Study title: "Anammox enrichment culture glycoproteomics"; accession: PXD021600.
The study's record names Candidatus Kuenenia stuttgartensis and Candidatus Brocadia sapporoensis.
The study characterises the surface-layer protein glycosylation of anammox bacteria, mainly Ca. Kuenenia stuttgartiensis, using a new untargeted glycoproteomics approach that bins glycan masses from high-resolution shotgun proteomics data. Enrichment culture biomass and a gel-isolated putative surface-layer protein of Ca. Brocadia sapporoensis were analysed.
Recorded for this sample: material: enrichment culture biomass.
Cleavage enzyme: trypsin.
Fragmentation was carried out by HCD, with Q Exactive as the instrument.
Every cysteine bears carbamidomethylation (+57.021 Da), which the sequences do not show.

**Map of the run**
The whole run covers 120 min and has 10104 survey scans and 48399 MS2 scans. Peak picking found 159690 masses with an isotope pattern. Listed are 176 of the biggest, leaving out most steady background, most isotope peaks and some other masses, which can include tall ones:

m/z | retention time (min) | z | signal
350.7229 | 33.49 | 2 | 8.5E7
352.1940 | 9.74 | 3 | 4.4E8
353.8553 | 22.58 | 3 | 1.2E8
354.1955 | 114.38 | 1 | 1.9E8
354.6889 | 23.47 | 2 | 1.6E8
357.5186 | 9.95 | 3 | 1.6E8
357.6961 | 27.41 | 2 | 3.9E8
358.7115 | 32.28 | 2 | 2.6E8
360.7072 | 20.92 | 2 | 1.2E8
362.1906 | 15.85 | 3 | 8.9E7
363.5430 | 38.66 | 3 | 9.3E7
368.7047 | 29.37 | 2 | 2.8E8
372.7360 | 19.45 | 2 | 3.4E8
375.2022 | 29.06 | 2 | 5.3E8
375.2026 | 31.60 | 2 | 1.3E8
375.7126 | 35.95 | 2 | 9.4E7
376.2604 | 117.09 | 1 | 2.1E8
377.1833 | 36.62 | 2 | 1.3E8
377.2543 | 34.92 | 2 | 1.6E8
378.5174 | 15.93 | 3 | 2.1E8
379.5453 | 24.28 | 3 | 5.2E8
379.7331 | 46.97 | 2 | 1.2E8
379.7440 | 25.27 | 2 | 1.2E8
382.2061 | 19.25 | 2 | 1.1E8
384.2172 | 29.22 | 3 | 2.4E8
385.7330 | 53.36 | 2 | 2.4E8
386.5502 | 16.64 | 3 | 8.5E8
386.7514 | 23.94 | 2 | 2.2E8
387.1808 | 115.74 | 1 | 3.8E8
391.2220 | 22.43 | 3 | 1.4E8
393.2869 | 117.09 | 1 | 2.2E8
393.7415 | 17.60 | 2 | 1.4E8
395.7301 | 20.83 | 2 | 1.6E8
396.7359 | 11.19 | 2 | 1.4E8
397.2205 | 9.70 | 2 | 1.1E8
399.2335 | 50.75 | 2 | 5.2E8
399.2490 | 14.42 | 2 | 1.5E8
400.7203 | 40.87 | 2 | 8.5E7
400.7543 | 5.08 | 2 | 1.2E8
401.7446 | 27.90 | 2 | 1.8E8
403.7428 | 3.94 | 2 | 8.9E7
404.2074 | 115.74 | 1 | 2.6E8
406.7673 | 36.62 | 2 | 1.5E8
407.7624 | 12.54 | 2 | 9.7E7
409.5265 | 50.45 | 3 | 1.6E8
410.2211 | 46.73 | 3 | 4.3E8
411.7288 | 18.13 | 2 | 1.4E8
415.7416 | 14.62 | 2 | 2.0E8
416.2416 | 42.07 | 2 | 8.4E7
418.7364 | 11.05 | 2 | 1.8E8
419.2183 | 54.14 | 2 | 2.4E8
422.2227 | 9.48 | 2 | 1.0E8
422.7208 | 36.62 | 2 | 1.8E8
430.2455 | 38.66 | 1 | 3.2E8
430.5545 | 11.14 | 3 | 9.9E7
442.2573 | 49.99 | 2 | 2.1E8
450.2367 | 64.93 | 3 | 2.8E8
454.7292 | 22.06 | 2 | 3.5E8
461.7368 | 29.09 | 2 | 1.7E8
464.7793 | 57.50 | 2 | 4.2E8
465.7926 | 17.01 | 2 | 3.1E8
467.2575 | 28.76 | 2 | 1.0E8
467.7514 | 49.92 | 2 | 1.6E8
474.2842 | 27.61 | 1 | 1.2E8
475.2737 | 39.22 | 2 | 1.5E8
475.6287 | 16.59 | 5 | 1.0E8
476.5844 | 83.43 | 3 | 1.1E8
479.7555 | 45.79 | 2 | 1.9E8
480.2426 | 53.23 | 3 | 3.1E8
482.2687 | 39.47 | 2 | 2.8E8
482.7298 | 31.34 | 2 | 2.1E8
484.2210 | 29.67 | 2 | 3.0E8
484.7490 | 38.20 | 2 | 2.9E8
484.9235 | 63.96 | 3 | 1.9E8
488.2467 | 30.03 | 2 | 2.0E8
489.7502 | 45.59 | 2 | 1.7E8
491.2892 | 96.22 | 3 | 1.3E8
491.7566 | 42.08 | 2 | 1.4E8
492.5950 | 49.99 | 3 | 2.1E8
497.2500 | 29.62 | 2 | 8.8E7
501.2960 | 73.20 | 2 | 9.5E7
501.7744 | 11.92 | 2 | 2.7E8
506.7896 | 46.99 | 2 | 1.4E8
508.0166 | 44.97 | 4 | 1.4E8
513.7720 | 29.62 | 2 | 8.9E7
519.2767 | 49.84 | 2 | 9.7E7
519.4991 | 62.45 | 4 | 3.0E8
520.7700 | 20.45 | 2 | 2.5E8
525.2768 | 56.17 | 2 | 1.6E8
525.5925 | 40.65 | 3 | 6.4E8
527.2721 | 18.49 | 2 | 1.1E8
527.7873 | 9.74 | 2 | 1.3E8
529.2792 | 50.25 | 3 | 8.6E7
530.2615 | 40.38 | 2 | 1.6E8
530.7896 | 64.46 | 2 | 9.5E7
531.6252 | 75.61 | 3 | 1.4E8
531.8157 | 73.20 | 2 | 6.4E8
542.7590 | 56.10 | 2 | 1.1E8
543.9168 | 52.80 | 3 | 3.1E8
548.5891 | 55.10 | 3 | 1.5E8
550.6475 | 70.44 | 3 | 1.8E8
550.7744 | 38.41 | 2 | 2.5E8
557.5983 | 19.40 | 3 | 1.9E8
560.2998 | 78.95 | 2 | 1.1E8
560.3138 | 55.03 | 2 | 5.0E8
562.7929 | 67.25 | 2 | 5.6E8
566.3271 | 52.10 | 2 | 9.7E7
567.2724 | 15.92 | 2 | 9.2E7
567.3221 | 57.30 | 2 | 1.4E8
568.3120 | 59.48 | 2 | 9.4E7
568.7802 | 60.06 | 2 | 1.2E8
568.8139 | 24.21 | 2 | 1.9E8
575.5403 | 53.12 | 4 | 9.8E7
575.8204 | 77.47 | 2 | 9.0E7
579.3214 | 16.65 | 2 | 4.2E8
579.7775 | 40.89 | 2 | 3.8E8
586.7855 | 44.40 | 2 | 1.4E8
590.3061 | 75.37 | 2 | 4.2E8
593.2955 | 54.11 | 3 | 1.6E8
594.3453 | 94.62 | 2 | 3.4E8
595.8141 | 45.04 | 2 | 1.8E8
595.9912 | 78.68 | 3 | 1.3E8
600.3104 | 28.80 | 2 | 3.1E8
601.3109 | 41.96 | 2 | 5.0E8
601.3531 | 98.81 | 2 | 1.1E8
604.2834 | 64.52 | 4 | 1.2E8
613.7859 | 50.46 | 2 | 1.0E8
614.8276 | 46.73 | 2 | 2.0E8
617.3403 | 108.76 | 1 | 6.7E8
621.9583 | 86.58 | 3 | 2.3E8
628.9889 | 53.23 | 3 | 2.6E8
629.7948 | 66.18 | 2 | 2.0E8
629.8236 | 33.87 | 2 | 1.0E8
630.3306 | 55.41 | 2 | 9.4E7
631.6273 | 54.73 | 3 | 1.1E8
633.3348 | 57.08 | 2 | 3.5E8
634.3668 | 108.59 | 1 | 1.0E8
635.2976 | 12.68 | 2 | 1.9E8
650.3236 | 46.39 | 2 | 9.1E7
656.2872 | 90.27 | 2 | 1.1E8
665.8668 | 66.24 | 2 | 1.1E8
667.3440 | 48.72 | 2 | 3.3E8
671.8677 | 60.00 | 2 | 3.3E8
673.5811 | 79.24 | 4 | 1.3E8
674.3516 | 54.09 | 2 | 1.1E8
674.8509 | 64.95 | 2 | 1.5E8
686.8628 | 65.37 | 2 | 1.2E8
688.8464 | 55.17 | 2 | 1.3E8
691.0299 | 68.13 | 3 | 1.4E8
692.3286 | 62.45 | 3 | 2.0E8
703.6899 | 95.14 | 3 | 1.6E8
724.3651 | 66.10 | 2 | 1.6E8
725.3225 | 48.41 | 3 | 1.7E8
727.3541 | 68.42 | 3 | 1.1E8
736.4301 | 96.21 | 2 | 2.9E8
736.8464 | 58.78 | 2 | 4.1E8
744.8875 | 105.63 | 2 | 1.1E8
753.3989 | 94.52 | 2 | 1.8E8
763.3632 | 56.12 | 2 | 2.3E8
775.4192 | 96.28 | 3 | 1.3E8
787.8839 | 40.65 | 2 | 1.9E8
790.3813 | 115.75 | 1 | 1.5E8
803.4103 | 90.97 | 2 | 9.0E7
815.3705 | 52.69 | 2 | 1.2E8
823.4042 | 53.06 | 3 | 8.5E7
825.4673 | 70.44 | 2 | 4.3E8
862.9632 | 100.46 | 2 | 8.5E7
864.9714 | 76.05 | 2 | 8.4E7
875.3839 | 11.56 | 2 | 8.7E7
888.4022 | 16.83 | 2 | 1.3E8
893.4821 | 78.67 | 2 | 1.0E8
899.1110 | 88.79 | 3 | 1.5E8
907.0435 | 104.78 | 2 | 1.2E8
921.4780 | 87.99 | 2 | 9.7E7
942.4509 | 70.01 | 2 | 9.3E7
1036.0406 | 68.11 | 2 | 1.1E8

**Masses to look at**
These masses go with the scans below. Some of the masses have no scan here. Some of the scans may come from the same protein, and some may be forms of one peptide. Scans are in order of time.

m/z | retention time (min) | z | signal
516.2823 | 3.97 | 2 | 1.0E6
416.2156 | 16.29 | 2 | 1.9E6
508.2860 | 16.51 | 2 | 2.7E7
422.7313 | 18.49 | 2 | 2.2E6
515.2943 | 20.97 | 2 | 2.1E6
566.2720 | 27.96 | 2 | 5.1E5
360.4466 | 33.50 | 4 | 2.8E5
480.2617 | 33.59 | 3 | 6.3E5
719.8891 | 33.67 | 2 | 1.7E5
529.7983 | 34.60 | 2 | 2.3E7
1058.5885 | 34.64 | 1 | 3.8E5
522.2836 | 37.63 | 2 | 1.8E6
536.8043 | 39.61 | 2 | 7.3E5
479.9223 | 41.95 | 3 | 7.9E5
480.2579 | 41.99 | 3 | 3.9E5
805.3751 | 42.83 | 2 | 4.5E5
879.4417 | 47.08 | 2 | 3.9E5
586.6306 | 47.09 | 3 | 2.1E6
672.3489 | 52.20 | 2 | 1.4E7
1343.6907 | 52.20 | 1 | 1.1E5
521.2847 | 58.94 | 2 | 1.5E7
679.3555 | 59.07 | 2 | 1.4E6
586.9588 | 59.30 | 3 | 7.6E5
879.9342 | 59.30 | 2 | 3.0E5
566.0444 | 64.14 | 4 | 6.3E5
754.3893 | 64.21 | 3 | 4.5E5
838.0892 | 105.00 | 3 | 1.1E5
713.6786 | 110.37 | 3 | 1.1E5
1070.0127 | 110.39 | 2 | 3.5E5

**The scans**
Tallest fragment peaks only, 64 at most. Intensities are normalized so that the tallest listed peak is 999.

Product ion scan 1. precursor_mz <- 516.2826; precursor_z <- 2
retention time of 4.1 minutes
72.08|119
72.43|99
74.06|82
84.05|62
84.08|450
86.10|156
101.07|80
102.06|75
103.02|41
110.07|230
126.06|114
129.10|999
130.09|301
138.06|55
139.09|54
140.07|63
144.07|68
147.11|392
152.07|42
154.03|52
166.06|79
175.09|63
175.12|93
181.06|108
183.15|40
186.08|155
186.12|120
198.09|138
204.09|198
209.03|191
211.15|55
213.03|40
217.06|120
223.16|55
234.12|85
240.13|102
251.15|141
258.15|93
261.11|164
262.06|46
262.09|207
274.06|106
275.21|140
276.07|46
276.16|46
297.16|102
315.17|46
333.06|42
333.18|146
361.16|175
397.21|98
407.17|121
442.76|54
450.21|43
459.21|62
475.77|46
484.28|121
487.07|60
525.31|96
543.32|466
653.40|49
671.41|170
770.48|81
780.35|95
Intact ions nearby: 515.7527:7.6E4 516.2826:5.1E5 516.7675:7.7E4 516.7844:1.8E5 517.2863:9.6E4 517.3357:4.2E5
Annotated peaks: 129.10 y1-H2O | 543.32 y5 | 84.08 imm K-NH3 | 147.11 y1 | 130.09 y1-NH3 | 262.09 b2 | 361.16 b3 | 671.41 y6 | 86.10 imm L/I | 333.18 y3 | 198.09 b2-CH4SO | 484.28 precursor-CH4SO 2+ | 72.08 imm V | 297.16 b3-CH4SO | 397.21 PLGE internal | 525.31 y5-H2O | 258.15 y2-H2O | 770.48 y7 | 102.06 imm E | 84.05 imm E-H2O | 442.76 y8 2+ | 653.40 y6-H2O | 276.16 y2 | 315.17 y3-H2O
Match: M(ox)NVKPLGEK
Reliability: near certain
From: Co-chaperonin GroES (cpn10, Q1PZK3, Kuenenia stuttgartiensis)

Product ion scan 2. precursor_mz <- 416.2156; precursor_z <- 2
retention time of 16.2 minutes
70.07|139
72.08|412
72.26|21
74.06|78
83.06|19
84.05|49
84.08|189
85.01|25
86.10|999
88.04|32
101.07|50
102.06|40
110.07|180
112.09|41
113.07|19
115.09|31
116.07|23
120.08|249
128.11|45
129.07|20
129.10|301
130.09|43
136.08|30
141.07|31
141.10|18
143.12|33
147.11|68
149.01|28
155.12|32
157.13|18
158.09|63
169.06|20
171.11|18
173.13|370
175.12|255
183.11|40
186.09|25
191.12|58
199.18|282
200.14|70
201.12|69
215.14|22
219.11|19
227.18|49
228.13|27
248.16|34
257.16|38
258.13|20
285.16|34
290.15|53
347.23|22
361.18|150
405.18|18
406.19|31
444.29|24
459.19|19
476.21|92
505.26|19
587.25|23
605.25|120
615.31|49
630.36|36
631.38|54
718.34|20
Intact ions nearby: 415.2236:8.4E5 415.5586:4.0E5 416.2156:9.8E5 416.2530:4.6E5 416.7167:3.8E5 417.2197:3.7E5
Annotated peaks: 86.10 imm L/I | 199.18 a2 | 175.12 y1 | 361.18 y3 | 605.25 y5 | 476.21 y4 | 158.09 y1-NH3 | 84.05 imm E-H2O | 227.18 b2 | 112.09 imm R-NH3 | 102.06 imm E | 587.25 y5-H2O | 718.34 y6 | 459.19 y4-NH3
Match: LLEN(deam)GER
Reliability: near certain
From: Co-chaperonin GroES (cpn10, Q1PZK3, Kuenenia stuttgartiensis)

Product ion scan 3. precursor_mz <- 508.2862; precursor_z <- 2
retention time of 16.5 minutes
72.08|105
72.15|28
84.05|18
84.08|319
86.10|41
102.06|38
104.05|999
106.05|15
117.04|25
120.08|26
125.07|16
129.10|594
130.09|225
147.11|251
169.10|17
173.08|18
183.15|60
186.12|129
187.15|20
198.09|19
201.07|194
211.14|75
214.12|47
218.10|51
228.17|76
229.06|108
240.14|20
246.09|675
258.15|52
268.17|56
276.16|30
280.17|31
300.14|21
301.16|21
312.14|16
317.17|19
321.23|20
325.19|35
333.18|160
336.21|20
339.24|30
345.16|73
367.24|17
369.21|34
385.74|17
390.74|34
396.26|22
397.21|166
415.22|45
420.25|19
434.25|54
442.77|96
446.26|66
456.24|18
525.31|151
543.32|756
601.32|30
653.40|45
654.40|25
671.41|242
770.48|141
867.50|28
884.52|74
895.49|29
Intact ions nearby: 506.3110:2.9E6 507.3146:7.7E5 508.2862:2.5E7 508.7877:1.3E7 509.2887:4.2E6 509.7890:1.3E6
Compared with scan 1, the neutral mass is about 15.99 Da lighter. Shared peaks include that scan's y1, y2, y3, y5, y6, y7 and y8 2+. Moved by the same mass: scan 1's b2 to 246.09, b3 to 345.16.
Annotated peaks: 104.05 imm M | 543.32 y5 | 246.09 b2 | 129.10 y1-H2O | 84.08 imm K-NH3 | 147.11 y1 | 671.41 y6 | 130.09 y1-NH3 | 397.21 PLGE internal | 333.18 y3 | 525.31 y5-H2O | 770.48 y7 | 186.12 NV-CO internal | 229.06 b2-NH3 | 72.08 imm V | 442.77 y8 2+ | 228.17 VK internal | 211.14 PL internal | 884.52 y8 | 345.16 b3 | 446.26 y4 | 183.15 PL-CO internal | 268.17 PLG internal | 434.25 y8-NH3 2+ | 258.15 y2-H2O | 218.10 a2 | 214.12 NV internal | 653.40 y6-H2O | 86.10 imm L/I | 102.06 imm E | 276.16 y2 | 339.24 KPL internal | 867.50 y8-NH3 | 396.26 KPLG internal | 336.21 y6 2+ | 317.17 a3 | 84.05 imm E-H2O | 385.74 y7 2+
Match: MNVKPLGEK
Reliability: near certain
From: Co-chaperonin GroES (cpn10, Q1PZK3, Kuenenia stuttgartiensis)

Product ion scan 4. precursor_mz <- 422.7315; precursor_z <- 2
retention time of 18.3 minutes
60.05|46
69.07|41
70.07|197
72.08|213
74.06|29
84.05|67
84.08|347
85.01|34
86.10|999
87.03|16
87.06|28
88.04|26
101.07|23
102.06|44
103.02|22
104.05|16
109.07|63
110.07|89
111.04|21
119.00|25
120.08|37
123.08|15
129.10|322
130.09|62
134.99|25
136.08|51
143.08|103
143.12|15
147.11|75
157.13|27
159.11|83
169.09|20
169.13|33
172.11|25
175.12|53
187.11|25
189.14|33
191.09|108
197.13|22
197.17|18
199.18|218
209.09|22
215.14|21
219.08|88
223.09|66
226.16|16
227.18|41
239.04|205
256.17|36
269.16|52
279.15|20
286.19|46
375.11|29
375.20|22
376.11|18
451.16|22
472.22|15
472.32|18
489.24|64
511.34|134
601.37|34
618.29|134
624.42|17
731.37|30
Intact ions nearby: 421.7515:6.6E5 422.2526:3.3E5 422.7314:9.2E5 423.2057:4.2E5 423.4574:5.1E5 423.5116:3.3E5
Annotated peaks: 86.10 imm L/I | 199.18 a2 | 618.29 y5 | 84.05 imm E-H2O | 489.24 y4 | 175.12 y1 | 102.06 imm E | 227.18 b2 | 731.37 y6 | 87.06 imm N | 375.20 y3 | 472.22 y4-NH3
Match: LLENGE(me)R
Reliability: long shot
Not ruled out: LLENGER(me) (long shot)
From: Co-chaperonin GroES (cpn10, Q1PZK3, Kuenenia stuttgartiensis), if the peptide is right

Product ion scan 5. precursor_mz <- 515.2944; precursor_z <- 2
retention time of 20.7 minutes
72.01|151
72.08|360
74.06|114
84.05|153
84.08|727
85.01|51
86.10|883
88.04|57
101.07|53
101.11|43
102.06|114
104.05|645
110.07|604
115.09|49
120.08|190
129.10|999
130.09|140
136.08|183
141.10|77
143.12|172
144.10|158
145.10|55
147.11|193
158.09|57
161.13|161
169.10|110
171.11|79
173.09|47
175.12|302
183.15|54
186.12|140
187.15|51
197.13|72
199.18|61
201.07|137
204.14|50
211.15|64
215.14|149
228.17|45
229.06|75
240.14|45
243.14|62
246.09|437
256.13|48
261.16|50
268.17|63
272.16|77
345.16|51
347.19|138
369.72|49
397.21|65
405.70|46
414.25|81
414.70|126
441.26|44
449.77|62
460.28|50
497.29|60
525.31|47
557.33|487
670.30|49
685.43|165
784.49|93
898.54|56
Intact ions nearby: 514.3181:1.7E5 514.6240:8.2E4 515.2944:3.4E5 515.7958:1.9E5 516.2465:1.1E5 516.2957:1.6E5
Against scan 3, the neutral mass is about 14.02 Da heavier. Shared peaks include that scan's b2, b3 and y1. Moved by the same mass: scan 3's y3 to 347.19, y4 to 460.28, y5 to 557.33, y6 to 685.43, y7 to 784.49.
Annotated peaks: 129.10 y1-H2O | 86.10 imm L/I | 84.08 imm K-NH3 | 104.05 imm M | 557.33 y5 | 246.09 b2 | 72.08 imm V | 147.11 y1 | 685.43 y6 | 130.09 y1-NH3 | 347.19 y3 | 784.49 y7 | 272.16 y2-H2O | 229.06 b2-NH3 | 268.17 PLG internal | 449.77 y8 2+ | 898.54 y8 | 345.16 b3 | 460.28 y4 | 441.26 y8-NH3 2+ | 101.11 imm K
Match: MNVKPLGE(me)K
Reliability: very likely
From: Co-chaperonin GroES (cpn10, Q1PZK3, Kuenenia stuttgartiensis)

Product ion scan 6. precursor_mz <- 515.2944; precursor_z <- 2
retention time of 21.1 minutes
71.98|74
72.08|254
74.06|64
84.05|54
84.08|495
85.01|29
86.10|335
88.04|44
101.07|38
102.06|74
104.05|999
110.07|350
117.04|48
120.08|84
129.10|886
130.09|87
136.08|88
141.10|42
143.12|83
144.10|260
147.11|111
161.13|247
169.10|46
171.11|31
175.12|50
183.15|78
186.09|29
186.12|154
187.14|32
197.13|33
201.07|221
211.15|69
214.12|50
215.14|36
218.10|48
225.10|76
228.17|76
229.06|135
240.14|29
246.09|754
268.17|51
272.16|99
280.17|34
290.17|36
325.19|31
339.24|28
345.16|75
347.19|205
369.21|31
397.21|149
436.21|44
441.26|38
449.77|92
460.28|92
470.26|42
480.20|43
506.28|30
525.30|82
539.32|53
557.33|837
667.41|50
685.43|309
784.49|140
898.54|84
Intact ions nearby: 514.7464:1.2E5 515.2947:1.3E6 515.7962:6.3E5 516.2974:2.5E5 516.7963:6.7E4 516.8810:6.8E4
The same precursor as scan 5 and at about the same time. The peaks in common include scan 5's y1, y3, y4, y5, y6, y7, y8 and y8 2+.
Annotated peaks: 104.05 imm M | 129.10 y1-H2O | 557.33 y5 | 246.09 b2 | 84.08 imm K-NH3 | 86.10 imm L/I | 685.43 y6 | 72.08 imm V | 347.19 y3 | 186.12 NV-CO internal | 784.49 y7 | 229.06 b2-NH3 | 147.11 y1 | 272.16 y2-H2O | 449.77 y8 2+ | 460.28 y4 | 130.09 y1-NH3 | 898.54 y8 | 143.12 LG-CO internal | 183.15 PL-CO internal | 228.17 VK internal | 345.16 b3 | 211.15 PL internal | 539.32 y5-H2O | 268.17 PLG internal | 214.12 NV internal | 667.41 y6-H2O | 218.10 a2 | 441.26 y8-NH3 2+ | 290.17 y2 | 171.11 LG internal | 339.24 KPL internal
Match: MNVKPLGE(me)K
Reliability: very likely
Not ruled out: MNVKPLGEK(me) (long shot)
From: Co-chaperonin GroES (cpn10, Q1PZK3, Kuenenia stuttgartiensis)

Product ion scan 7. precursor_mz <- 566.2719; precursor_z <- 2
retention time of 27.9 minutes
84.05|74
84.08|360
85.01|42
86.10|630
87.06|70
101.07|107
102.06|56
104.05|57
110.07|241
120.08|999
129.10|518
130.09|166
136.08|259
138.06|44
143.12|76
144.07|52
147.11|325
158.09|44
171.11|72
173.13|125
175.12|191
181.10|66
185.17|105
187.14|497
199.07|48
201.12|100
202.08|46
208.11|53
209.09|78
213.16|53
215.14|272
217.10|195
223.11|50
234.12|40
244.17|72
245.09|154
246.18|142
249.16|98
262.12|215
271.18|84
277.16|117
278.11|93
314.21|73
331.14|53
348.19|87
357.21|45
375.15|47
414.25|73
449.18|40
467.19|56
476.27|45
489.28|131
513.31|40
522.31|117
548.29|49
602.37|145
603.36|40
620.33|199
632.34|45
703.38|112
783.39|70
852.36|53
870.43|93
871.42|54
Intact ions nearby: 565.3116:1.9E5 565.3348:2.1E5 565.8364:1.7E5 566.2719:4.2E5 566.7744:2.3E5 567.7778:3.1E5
Annotated peaks: 120.08 imm F | 129.10 y1-H2O | 84.08 imm K-NH3 | 147.11 y1 | 136.08 imm Y | 262.12 b2 | 620.33 y6 | 130.09 y1-NH3 | 245.09 b2-NH3 | 246.18 y2 | 870.43 y8 | 84.05 imm E-H2O | 87.06 imm N | 783.39 y7 | 102.06 imm E | 331.14 b3-H2O | 375.15 GSTE internal | 476.27 y4 | 357.21 y3-H2O | 234.12 a2
Match: FNSYGSTEVK
Reliability: near certain
From: Co-chaperonin GroES (cpn10, Q1PZK3, Kuenenia stuttgartiensis)

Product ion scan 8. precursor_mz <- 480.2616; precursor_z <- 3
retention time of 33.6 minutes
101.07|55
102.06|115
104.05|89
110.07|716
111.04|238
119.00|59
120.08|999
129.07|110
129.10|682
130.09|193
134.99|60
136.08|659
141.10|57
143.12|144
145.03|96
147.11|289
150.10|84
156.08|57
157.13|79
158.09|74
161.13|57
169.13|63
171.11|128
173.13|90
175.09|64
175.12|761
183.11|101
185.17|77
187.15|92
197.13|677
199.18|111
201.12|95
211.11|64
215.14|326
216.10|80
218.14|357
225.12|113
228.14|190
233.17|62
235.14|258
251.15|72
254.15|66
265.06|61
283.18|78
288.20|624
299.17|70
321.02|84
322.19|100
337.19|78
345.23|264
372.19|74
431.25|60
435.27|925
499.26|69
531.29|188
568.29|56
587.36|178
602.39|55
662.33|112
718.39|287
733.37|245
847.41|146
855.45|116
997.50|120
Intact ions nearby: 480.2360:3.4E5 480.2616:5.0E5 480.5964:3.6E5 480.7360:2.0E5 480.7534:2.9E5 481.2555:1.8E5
Annotated peaks: 110.07 imm H | 129.10 y1-H2O | 147.11 y1 | 130.09 y1-NH3 | 228.14 b3 | 587.36 y6 | 143.12 a2 | 171.11 b2 | 997.50 y10 | 102.06 imm E | 499.26 y10 2+
Match: LGGTISGEHGIGNVK
Reliability: very likely
From: Similar to glycolate oxidase subunit GlcD (glcD, Q1PW53, Kuenenia stuttgartiensis)

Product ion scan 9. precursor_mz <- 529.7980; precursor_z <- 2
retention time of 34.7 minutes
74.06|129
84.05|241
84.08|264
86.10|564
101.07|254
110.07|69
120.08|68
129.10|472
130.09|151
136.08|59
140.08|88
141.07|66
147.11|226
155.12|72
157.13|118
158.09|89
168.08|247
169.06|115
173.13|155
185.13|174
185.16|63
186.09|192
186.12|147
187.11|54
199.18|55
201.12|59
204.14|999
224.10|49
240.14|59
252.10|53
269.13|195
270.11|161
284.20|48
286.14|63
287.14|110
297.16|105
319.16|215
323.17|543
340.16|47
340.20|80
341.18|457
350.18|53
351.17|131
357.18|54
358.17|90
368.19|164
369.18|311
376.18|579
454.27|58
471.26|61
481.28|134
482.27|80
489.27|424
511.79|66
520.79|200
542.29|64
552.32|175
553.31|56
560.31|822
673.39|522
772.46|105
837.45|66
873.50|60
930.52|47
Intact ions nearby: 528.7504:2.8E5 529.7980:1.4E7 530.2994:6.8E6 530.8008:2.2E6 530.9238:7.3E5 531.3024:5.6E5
Annotated peaks: 204.14 y2 | 560.31 y6 | 376.18 y4 | 86.10 imm L/I | 673.39 y7 | 129.10 y1-H2O | 489.27 y5 | 369.18 b4-NH3 | 84.08 imm K-NH3 | 101.07 a1 | 168.08 b2-H2O | 84.05 imm Q-NH3 | 147.11 y1 | 319.16 y3 | 520.79 precursor-H2O 2+ | 269.13 b3-H2O | 186.09 b2 | 552.32 b6-H2O | 185.13 IA internal | 368.19 b4-H2O | 270.11 b3-NH3 | 173.13 TV-CO internal | 130.09 y1-NH3 | 186.12 y2-H2O | 481.28 b5-H2O | 74.06 imm T | 157.13 IA-CO internal | 169.06 b2-NH3 | 287.14 b3 | 772.46 y8 | 358.17 y4-H2O | 158.09 a2 | 482.27 b5-NH3 | 837.45 b9-H2O | 542.29 y6-H2O | 286.14 LGD internal | 471.26 y5-H2O | 873.50 y9 | 201.12 TV internal | 357.18 ALGD internal | 187.11 y2-NH3 | 284.20 VIA internal
Match: QGTVIALGDGK
Reliability: near certain
From: Co-chaperonin GroES (cpn10, Q1PZK3, Kuenenia stuttgartiensis)

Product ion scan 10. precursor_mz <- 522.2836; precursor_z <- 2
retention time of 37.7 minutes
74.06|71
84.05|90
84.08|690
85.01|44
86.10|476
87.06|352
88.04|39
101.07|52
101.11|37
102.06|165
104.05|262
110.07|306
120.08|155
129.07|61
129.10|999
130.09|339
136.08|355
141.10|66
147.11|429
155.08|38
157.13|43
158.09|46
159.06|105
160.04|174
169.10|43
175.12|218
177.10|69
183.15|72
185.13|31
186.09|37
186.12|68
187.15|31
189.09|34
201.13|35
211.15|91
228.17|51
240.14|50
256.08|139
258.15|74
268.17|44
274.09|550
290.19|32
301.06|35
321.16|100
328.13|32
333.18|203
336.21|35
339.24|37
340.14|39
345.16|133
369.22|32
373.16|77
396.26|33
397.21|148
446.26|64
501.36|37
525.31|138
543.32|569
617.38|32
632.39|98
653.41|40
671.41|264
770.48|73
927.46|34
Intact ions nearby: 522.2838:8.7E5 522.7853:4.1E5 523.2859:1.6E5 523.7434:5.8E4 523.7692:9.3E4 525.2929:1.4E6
Compared with scan 3, this peptide measures about 27.99 Da heavier. Recurring here: that scan's y1, y3, y4, y5, y6, y6 2+ and y7. Moved by the same mass: scan 3's b2 to 274.09, b3 to 373.16.
Annotated peaks: 129.10 y1-H2O | 84.08 imm K-NH3 | 543.32 y5 | 274.09 b2 | 86.10 imm L/I | 147.11 y1 | 87.06 imm N | 130.09 y1-NH3 | 671.41 y6 | 104.05 imm M | 333.18 y3 | 160.04 b1 | 102.06 imm E | 397.21 PLGE internal | 256.08 b2-H2O | 525.31 y5-H2O | 345.16 a3 | 211.15 PL internal | 84.05 imm E-H2O | 373.16 b3 | 258.15 y2-H2O | 770.48 y7 | 183.15 PL-CO internal | 446.26 y4 | 228.17 VK internal | 268.17 PLG internal | 653.41 y6-H2O | 101.11 imm K | 339.24 KPL internal | 336.21 y6 2+ | 396.26 KPLG internal
Match: (fo)-MNVKPLGEK
Reliability: very likely
From: Co-chaperonin GroES (cpn10, Q1PZK3, Kuenenia stuttgartiensis)

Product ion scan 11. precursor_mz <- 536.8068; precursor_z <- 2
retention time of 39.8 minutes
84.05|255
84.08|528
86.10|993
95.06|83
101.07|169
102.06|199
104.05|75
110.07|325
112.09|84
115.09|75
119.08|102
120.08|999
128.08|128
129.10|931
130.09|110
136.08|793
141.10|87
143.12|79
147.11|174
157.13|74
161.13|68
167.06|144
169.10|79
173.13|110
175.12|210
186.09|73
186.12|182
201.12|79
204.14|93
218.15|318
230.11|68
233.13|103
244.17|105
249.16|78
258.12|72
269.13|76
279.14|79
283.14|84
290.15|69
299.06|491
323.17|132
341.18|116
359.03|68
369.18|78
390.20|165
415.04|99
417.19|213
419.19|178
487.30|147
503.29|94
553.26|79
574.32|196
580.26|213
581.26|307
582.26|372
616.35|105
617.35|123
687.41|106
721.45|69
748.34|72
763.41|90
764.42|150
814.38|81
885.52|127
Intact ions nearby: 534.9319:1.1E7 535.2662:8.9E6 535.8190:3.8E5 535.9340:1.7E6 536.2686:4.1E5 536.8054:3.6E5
Annotated peaks: no assignments
Match: not identified

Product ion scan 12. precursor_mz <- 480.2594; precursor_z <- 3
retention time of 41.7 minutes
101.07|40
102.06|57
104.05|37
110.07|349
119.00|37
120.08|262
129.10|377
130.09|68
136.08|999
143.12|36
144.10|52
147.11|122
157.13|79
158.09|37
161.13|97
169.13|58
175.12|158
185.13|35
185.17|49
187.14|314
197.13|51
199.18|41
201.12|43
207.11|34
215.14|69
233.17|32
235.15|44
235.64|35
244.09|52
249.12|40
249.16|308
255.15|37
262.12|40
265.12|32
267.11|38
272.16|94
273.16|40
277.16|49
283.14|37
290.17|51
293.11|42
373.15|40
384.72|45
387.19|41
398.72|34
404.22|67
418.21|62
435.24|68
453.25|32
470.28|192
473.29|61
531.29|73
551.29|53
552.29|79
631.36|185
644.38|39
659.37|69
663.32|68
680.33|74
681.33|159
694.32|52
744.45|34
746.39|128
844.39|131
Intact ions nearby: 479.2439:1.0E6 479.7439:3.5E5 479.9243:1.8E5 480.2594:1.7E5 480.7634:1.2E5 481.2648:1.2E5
Annotated peaks: 136.08 imm Y | 110.07 imm H | 631.36 y5 | 175.12 y1 | 157.13 a2 | 435.24 y3 | 418.21 y3-NH3 | 102.06 imm E | 694.32 b6 | 255.15 y2-NH3 | 283.14 b5 2+ | 158.09 y1-NH3 | 185.13 b2 | 744.45 y6
Match: LANEHEIPVYPR selected as M+1
Reliability: likely
From: Similar to glycolate oxidase subunit GlcD (glcD, Q1PW53, Kuenenia stuttgartiensis), if the peptide is right

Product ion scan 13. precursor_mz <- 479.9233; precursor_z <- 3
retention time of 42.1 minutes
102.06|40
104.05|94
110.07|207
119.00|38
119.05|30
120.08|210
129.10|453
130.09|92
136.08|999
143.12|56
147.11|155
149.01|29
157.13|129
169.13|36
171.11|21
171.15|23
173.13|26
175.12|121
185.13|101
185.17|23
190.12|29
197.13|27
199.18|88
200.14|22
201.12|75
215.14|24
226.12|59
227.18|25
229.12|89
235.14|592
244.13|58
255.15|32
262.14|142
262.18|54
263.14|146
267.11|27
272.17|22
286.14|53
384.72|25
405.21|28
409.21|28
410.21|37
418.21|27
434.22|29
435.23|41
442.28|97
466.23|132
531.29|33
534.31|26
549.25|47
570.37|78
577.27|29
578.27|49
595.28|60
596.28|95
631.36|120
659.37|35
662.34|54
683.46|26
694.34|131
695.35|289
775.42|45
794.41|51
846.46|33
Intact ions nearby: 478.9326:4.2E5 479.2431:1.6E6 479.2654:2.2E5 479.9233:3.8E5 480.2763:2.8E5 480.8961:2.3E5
Annotated peaks: 136.08 imm Y | 110.07 imm H | 157.13 a2 | 175.12 y1 | 631.36 y5 | 185.13 b2 | 435.23 y3 | 102.06 imm E | 255.15 y2-NH3 | 418.21 y3-NH3 | 534.31 y4 | 272.17 y2
Match: LANEHEIPVYPR
Reliability: near certain
From: Similar to glycolate oxidase subunit GlcD (glcD, Q1PW53, Kuenenia stuttgartiensis)
Apparently also in the isolation window: YVVEGFDK, charge 2, m/z 478.74; its peaks: 147.11 y1 | 262.14 y2 | 263.14 b2 | 409.21 y3 | 466.23 y4 | 595.28 y5 | 694.34 y6 | 695.35 b6

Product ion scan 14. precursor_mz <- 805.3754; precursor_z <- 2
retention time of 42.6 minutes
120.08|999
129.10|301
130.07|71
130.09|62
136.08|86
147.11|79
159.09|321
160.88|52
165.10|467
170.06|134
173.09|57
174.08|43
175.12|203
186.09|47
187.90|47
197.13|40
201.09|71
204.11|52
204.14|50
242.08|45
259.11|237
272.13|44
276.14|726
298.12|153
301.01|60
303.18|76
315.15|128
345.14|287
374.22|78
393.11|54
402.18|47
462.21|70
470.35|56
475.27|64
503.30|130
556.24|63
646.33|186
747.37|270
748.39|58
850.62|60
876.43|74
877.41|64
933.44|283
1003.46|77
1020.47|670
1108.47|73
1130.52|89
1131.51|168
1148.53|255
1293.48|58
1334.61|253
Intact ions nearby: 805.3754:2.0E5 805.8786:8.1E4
Annotated peaks: 120.08 imm F | 276.14 b2 | 1020.47 y10 | 159.09 imm W | 933.44 y9 | 747.37 y7 | 1148.53 y11 | 1334.61 y12 | 259.11 b2-NH3 | 175.12 y1 | 646.33 y6 | 1131.51 y11-NH3 | 315.15 QW internal | 1130.52 y11-H2O | 374.22 y3 | 1003.46 y10-NH3 | 303.18 y2 | 876.43 y8 | 462.21 b3 | 475.27 y4 | 173.09 TA internal | 402.18 WQS internal
Match: FQWQSGETGNTAQR
Reliability: near certain
From: Large ribosomal subunit protein uL29 (rpmC, Q1Q149, Kuenenia stuttgartiensis)

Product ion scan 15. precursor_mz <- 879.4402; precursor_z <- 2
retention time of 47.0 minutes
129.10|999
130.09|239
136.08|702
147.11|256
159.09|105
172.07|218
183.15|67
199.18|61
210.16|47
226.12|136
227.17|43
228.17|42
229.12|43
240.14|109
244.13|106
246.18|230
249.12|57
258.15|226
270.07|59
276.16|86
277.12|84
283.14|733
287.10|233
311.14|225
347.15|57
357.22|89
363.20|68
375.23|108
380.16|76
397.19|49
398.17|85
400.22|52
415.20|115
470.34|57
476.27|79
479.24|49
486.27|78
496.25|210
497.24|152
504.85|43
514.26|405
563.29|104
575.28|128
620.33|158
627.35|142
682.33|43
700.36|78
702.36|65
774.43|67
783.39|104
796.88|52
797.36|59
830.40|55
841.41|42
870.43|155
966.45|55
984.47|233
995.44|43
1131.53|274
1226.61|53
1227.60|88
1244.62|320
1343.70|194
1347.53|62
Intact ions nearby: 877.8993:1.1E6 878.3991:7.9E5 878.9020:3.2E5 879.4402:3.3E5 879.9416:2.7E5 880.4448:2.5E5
Compared with scan 7, this peptide measures about 626.34 Da heavier. Recurring here: that scan's y1, y2, y4, y6, y7 and y8.
Annotated peaks: 129.10 y1-H2O | 136.08 imm Y | 514.26 b5 | 1244.62 y11 | 1131.53 y10 | 147.11 y1 | 130.09 y1-NH3 | 287.10 b3 | 984.47 y9 | 246.18 y2 | 172.07 b2 | 496.25 b5-H2O | 1343.70 y12 | 620.33 y6 | 870.43 y8 | 497.24 b5-NH3 | 627.35 b6 | 415.20 b4 | 375.23 y3 | 244.13 DK internal | 783.39 y7 | 357.22 y3-H2O | 1227.60 y11-NH3 | 398.17 b4-NH3 | 476.27 y4 | 486.27 a5 | 774.43 b7 | 270.07 b3-NH3 | 966.45 y9-H2O | 1226.61 y11-H2O | 400.22 GDKV internal | 479.24 b9-H2O 2+ | 397.19 b4-H2O | 229.12 EV internal | 228.17 y2-H2O
Match: NGDKVLFNSYGSTEVK
Reliability: near certain
From: Co-chaperonin GroES (cpn10, Q1PZK3, Kuenenia stuttgartiensis)

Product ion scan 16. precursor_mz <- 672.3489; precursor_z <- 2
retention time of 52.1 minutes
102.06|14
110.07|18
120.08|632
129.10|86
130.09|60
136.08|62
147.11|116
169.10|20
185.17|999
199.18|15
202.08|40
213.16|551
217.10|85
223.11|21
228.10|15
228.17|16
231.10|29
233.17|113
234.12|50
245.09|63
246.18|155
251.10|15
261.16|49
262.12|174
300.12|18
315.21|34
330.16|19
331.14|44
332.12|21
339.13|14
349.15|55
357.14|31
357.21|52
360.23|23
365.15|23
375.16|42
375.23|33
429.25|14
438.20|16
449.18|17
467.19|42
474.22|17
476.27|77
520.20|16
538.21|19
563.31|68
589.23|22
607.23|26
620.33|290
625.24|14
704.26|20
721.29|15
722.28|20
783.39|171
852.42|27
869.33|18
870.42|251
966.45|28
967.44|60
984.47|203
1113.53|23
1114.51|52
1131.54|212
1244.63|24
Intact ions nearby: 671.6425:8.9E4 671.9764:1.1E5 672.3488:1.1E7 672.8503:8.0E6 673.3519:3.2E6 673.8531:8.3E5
Relative to scan 7, this peptide measures about 212.15 Da heavier. Recurring here: that scan's y1, y2, y4, y6, y7 and y8.
Annotated peaks: 185.17 a2 | 120.08 imm F | 213.16 b2 | 620.33 y6 | 870.42 y8 | 1131.54 y10 | 984.47 y9 | 262.12 FN internal | 783.39 y7 | 246.18 y2 | 147.11 y1 | 233.17 LF-CO internal | 129.10 y1-H2O | 476.27 y4 | 563.31 y5 | 136.08 imm Y | 130.09 y1-NH3 | 967.44 y9-NH3 | 349.15 FNS internal | 357.21 y3-H2O | 1114.51 y10-NH3 | 234.12 FN-CO internal | 261.16 LF internal | 331.14 FNS-H2O internal | 202.08 NS internal | 231.10 TE internal | 966.45 y9-H2O | 1244.63 y11 | 365.15 NSY internal | 1113.53 y10-H2O | 360.23 b3 | 223.11 SY-CO internal | 330.16 TEV internal | 228.17 y2-H2O | 251.10 SY internal | 102.06 imm E
Match: VLFNSYGSTEVK
Reliability: near certain
From: Co-chaperonin GroES (cpn10, Q1PZK3, Kuenenia stuttgartiensis)

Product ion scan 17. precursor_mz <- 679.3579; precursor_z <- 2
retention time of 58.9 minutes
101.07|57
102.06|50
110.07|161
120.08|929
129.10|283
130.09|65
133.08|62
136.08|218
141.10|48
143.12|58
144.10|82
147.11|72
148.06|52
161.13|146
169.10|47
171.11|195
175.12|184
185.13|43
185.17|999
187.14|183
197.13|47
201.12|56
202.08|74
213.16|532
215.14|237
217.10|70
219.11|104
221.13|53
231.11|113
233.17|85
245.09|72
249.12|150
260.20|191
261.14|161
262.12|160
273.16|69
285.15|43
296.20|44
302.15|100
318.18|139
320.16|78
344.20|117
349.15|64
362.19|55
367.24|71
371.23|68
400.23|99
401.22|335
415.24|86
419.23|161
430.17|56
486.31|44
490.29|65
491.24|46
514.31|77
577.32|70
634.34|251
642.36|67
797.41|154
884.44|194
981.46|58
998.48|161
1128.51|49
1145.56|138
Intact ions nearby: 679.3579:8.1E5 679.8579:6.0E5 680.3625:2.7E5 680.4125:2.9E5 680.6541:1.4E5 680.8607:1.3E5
Compared with scan 16, the neutral mass is about 14.02 Da heavier. Shared peaks include scan 16's b2. Moved by the same mass: scan 16's y1 to 161.13, y2 to 260.20, y4 to 490.29, y5 to 577.32, y6 to 634.34.
Annotated peaks: 185.17 a2 | 120.08 imm F | 213.16 b2 | 634.34 y6 | 136.08 imm Y | 884.44 y8 | 260.20 y2 | 998.48 y9 | 262.12 FN internal | 797.41 y7 | 161.13 y1 | 1145.56 y10 | 144.10 y1-NH3 | 202.08 NS internal | 577.32 y5 | 371.23 y3-H2O | 490.29 y4 | 349.15 FNS internal | 143.12 y1-H2O | 981.46 y9-NH3 | 102.06 imm E | 1128.51 y10-NH3
Match: VLFNSYGSTEVK(me)
Reliability: toss-up
Not ruled out: VLFNSYGSTE(me)VK (long shot)
From: Co-chaperonin GroES (cpn10, Q1PZK3, Kuenenia stuttgartiensis), if the peptide is right

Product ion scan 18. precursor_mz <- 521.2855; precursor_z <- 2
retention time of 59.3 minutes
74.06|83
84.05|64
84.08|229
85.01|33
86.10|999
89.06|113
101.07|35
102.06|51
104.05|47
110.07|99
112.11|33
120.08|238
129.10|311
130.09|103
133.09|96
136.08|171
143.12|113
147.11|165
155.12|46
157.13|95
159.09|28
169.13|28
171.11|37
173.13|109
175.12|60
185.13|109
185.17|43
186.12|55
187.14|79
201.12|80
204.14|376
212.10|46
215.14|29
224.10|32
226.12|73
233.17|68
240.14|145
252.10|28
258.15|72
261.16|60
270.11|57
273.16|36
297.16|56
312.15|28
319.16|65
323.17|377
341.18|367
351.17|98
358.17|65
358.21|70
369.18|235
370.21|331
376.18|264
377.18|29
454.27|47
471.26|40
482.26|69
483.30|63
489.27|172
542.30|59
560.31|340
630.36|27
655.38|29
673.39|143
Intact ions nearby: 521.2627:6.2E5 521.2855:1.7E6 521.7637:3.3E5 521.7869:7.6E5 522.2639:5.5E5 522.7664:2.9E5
Relative to scan 9, this peptide measures about 17.03 Da lighter. The peaks in common include scan 9's y1, y2, y3, y4, y5, y6 and y7. Shifted by that mass: that scan's b3 to 270.11.
Annotated peaks: 86.10 imm L/I | 204.14 y2 | 341.18 a4 | 560.31 y6 | 129.10 y1-H2O | 376.18 y4 | 369.18 b4 | 84.08 imm K-NH3 | 489.27 y5 | 147.11 y1 | 240.14 GTV-H2O internal | 673.39 y7 | 143.12 LG-CO internal | 185.13 IA internal | 173.13 TV-CO internal | 130.09 y1-NH3 | 351.17 b4-H2O | 157.13 IA-CO internal | 74.06 imm T | 201.12 TV internal | 258.15 GTV internal | 482.26 b5 | 319.16 y3 | 358.17 y4-H2O | 84.05 a1 | 542.30 y6-H2O | 270.11 b3 | 186.12 y2-H2O | 454.27 a5 | 471.26 y5-H2O | 171.11 LG internal | 101.07 imm Q | 655.38 y7-H2O | 252.10 b3-H2O
Match: (pyro)-QGTVIALGDGK
Reliability: near certain
From: Co-chaperonin GroES (cpn10, Q1PZK3, Kuenenia stuttgartiensis)

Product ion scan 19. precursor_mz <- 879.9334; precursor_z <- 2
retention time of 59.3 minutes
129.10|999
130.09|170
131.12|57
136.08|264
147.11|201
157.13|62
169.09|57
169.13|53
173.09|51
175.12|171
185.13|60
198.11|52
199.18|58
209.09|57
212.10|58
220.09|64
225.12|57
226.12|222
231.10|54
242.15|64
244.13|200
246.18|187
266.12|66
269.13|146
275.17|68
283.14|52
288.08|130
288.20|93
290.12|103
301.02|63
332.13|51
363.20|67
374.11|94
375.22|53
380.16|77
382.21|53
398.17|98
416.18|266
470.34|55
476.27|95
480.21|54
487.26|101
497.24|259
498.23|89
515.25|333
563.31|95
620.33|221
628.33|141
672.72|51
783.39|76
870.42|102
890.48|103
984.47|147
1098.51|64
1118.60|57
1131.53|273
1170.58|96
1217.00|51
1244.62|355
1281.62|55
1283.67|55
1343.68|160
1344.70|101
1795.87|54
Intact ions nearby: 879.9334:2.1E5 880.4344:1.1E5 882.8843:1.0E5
Against scan 15, the neutral mass is about 0.99 Da heavier. Recurring here: that scan's y4, y6, y7, y8, y9, y10, y11 and y12. Moved by the same mass: that scan's b3 to 288.08, b4 to 416.18, b5 to 515.25, b6 to 628.33.
Annotated peaks: 129.10 y1-H2O | 1244.62 y11 | 515.25 b5 | 1131.53 y10 | 416.18 b4 | 136.08 imm Y | 497.24 b5-H2O | 620.33 y6 | 147.11 y1 | 244.13 DK internal | 246.18 y2 | 130.09 y1-NH3 | 1343.68 y12 | 984.47 y9 | 628.33 b6 | 288.08 b3 | 870.42 y8 | 487.26 a5 | 398.17 b4-H2O | 476.27 y4 | 563.31 y5 | 498.23 b5-NH3 | 783.39 y7 | 231.10 TE internal | 375.22 y3
Match: N(deam)GDKVLFNSYGSTEVK
Reliability: near certain
From: Co-chaperonin GroES (cpn10, Q1PZK3, Kuenenia stuttgartiensis)

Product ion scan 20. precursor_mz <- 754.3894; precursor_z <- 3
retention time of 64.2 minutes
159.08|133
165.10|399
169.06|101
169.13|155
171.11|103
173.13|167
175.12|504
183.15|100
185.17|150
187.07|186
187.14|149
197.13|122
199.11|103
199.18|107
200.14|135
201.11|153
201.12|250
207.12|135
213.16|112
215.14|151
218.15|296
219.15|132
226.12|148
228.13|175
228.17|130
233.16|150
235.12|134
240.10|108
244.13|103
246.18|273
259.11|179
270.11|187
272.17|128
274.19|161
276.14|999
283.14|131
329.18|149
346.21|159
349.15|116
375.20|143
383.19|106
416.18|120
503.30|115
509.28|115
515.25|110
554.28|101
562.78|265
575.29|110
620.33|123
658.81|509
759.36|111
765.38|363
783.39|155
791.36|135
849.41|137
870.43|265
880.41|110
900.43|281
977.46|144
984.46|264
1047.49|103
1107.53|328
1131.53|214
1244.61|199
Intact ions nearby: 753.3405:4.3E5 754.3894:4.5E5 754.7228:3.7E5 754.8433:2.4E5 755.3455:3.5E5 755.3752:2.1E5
Compared with scan 19, this peptide measures about 502.29 Da heavier. Recurring here: that scan's y2, y6, y7, y8, y9, y10 and y11.
Annotated peaks: 276.14 b2 | 765.38 y7-H2O | 246.18 y2 | 870.43 y8 | 984.46 y9 | 1131.53 y10 | 1244.61 y11 | 259.11 b2-NH3 | 783.39 y7 | 375.20 b3 | 228.17 y2-H2O | 620.33 y6 | 416.18 KN(deam)GD internal | 349.15 FNS internal | 503.30 b4 | 509.28 b9 2+ | 383.19 y7-H2O 2+
Match: FQVKN(deam)GDKVLFNSYGSTEVK
Reliability: very likely
From: Co-chaperonin GroES (cpn10, Q1PZK3, Kuenenia stuttgartiensis)

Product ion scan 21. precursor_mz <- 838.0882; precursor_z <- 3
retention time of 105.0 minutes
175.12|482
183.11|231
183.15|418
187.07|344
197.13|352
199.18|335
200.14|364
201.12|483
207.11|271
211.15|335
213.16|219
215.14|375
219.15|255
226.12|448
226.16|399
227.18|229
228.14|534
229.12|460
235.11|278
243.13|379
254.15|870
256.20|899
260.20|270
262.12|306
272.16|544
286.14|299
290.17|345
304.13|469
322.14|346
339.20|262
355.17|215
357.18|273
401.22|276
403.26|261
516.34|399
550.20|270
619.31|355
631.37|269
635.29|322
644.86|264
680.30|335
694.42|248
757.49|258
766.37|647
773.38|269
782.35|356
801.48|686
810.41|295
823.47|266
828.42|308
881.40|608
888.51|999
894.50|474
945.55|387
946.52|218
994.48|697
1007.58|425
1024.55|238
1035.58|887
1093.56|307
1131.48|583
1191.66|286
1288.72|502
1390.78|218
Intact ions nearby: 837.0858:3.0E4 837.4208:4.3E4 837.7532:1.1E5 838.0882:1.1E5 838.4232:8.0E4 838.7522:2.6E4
Annotated peaks: 994.48 y8 | 766.37 y6 | 881.40 y7 | 175.12 y1 | 619.31 y5 | 828.42 b11 | 1093.56 y9 | 810.41 b11-H2O | 1024.55 b13
Match: GAGSGLTGGAVPVFGGMVLDFAQMNR selected as M+3
Reliability: very likely
From: Similar to glycolate oxidase subunit GlcD (glcD, Q1PW53, Kuenenia stuttgartiensis)

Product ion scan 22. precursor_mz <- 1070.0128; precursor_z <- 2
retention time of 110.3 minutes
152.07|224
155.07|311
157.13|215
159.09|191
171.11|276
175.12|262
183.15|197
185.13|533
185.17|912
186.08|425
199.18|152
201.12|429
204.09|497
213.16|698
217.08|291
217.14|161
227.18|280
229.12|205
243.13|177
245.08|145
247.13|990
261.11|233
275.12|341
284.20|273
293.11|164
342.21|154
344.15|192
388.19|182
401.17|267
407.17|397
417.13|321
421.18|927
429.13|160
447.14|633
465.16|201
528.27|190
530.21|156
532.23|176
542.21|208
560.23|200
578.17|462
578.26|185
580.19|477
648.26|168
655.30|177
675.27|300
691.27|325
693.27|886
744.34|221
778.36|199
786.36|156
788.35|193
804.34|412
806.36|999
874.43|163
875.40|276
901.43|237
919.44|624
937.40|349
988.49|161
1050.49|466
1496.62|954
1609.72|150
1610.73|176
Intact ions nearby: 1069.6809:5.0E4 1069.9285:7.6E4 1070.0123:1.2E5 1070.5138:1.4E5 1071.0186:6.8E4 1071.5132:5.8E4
Annotated peaks: 806.36 b7 | 247.13 y2 | 1496.62 b13 | 693.27 b6 | 447.14 SEDD internal | 919.44 b8 | 1050.49 b9 | 201.12 a2 | 417.13 DGDE internal | 675.27 b6-H2O | 284.20 LAV internal | 401.17 b4 | 901.43 b8-H2O | 229.12 b2 | 465.16 GDEY internal | 778.36 a7 | 788.35 b7-H2O | 344.15 DDI internal | 1610.73 b14 M+1 | 530.21 b5 | 342.21 DIL internal | 1609.72 b14
Match: IDGDEYLLMSEDDILAVID
Reliability: near certain
From: Co-chaperonin GroES (cpn10, Q1PZK3, Kuenenia stuttgartiensis)

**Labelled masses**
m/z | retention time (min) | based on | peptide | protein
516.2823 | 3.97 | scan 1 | M(ox)NVKPLGEK | cpn10
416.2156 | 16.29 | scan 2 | LLEN(deam)GER | cpn10
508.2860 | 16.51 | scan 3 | MNVKPLGEK | cpn10
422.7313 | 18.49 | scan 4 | LLENGE(me)R (only a guess) | cpn10, if the peptide is right
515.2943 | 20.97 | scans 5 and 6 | MNVKPLGE(me)K | cpn10
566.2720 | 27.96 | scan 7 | FNSYGSTEVK | cpn10
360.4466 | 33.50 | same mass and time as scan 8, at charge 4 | LGGTISGEHGIGNVK | glcD
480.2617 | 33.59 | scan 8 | LGGTISGEHGIGNVK | glcD
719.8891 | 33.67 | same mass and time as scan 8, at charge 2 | LGGTISGEHGIGNVK | glcD
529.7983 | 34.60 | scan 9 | QGTVIALGDGK | cpn10
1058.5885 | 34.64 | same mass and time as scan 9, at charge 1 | QGTVIALGDGK | cpn10
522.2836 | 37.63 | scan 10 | (fo)-MNVKPLGEK | cpn10
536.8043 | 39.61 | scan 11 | unlabelled | -
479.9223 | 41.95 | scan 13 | LANEHEIPVYPR | glcD
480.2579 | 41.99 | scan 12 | LANEHEIPVYPR selected as M+1 (uncertain) | glcD, if the peptide is right
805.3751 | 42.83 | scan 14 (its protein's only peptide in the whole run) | FQWQSGETGNTAQR | rpmC (rests on one peptide)
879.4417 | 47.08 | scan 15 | NGDKVLFNSYGSTEVK | cpn10
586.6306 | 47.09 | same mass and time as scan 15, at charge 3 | NGDKVLFNSYGSTEVK | cpn10
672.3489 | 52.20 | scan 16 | VLFNSYGSTEVK | cpn10
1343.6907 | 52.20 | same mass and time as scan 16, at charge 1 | VLFNSYGSTEVK | cpn10
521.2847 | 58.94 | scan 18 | (pyro)-QGTVIALGDGK | cpn10
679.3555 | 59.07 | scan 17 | VLFNSYGSTEVK(me) (uncertain) | cpn10, if the peptide is right
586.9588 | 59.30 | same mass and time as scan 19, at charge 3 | N(deam)GDKVLFNSYGSTEVK | cpn10
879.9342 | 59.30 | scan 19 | N(deam)GDKVLFNSYGSTEVK | cpn10
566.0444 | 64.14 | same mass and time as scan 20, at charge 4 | FQVKN(deam)GDKVLFNSYGSTEVK | cpn10
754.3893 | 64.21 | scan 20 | FQVKN(deam)GDKVLFNSYGSTEVK | cpn10
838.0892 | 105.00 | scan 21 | GAGSGLTGGAVPVFGGMVLDFAQMNR selected as M+3 | glcD
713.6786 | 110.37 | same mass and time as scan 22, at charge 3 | IDGDEYLLMSEDDILAVID | cpn10
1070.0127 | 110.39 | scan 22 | IDGDEYLLMSEDDILAVID | cpn10

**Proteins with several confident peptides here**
- Scans 1, 2, 3, 5, 6, 7, 9, 10, 15, 16, 18, 19, 20 and 22: 8 peptides of Co-chaperonin GroES (cpn10, Q1PZK3, Kuenenia stuttgartiensis). These scans cover residues 1-9, 37-54 and 57-95 of its 95 residues. Scans 4 and 17 may belong here too.
- Scans 8, 13 and 21: 3 peptides of Similar to glycolate oxidase subunit GlcD (glcD, Q1PW53, Kuenenia stuttgartiensis). These scans cover residues 71-108 and 421-435 of its 470 residues. Scan 12 may belong here too.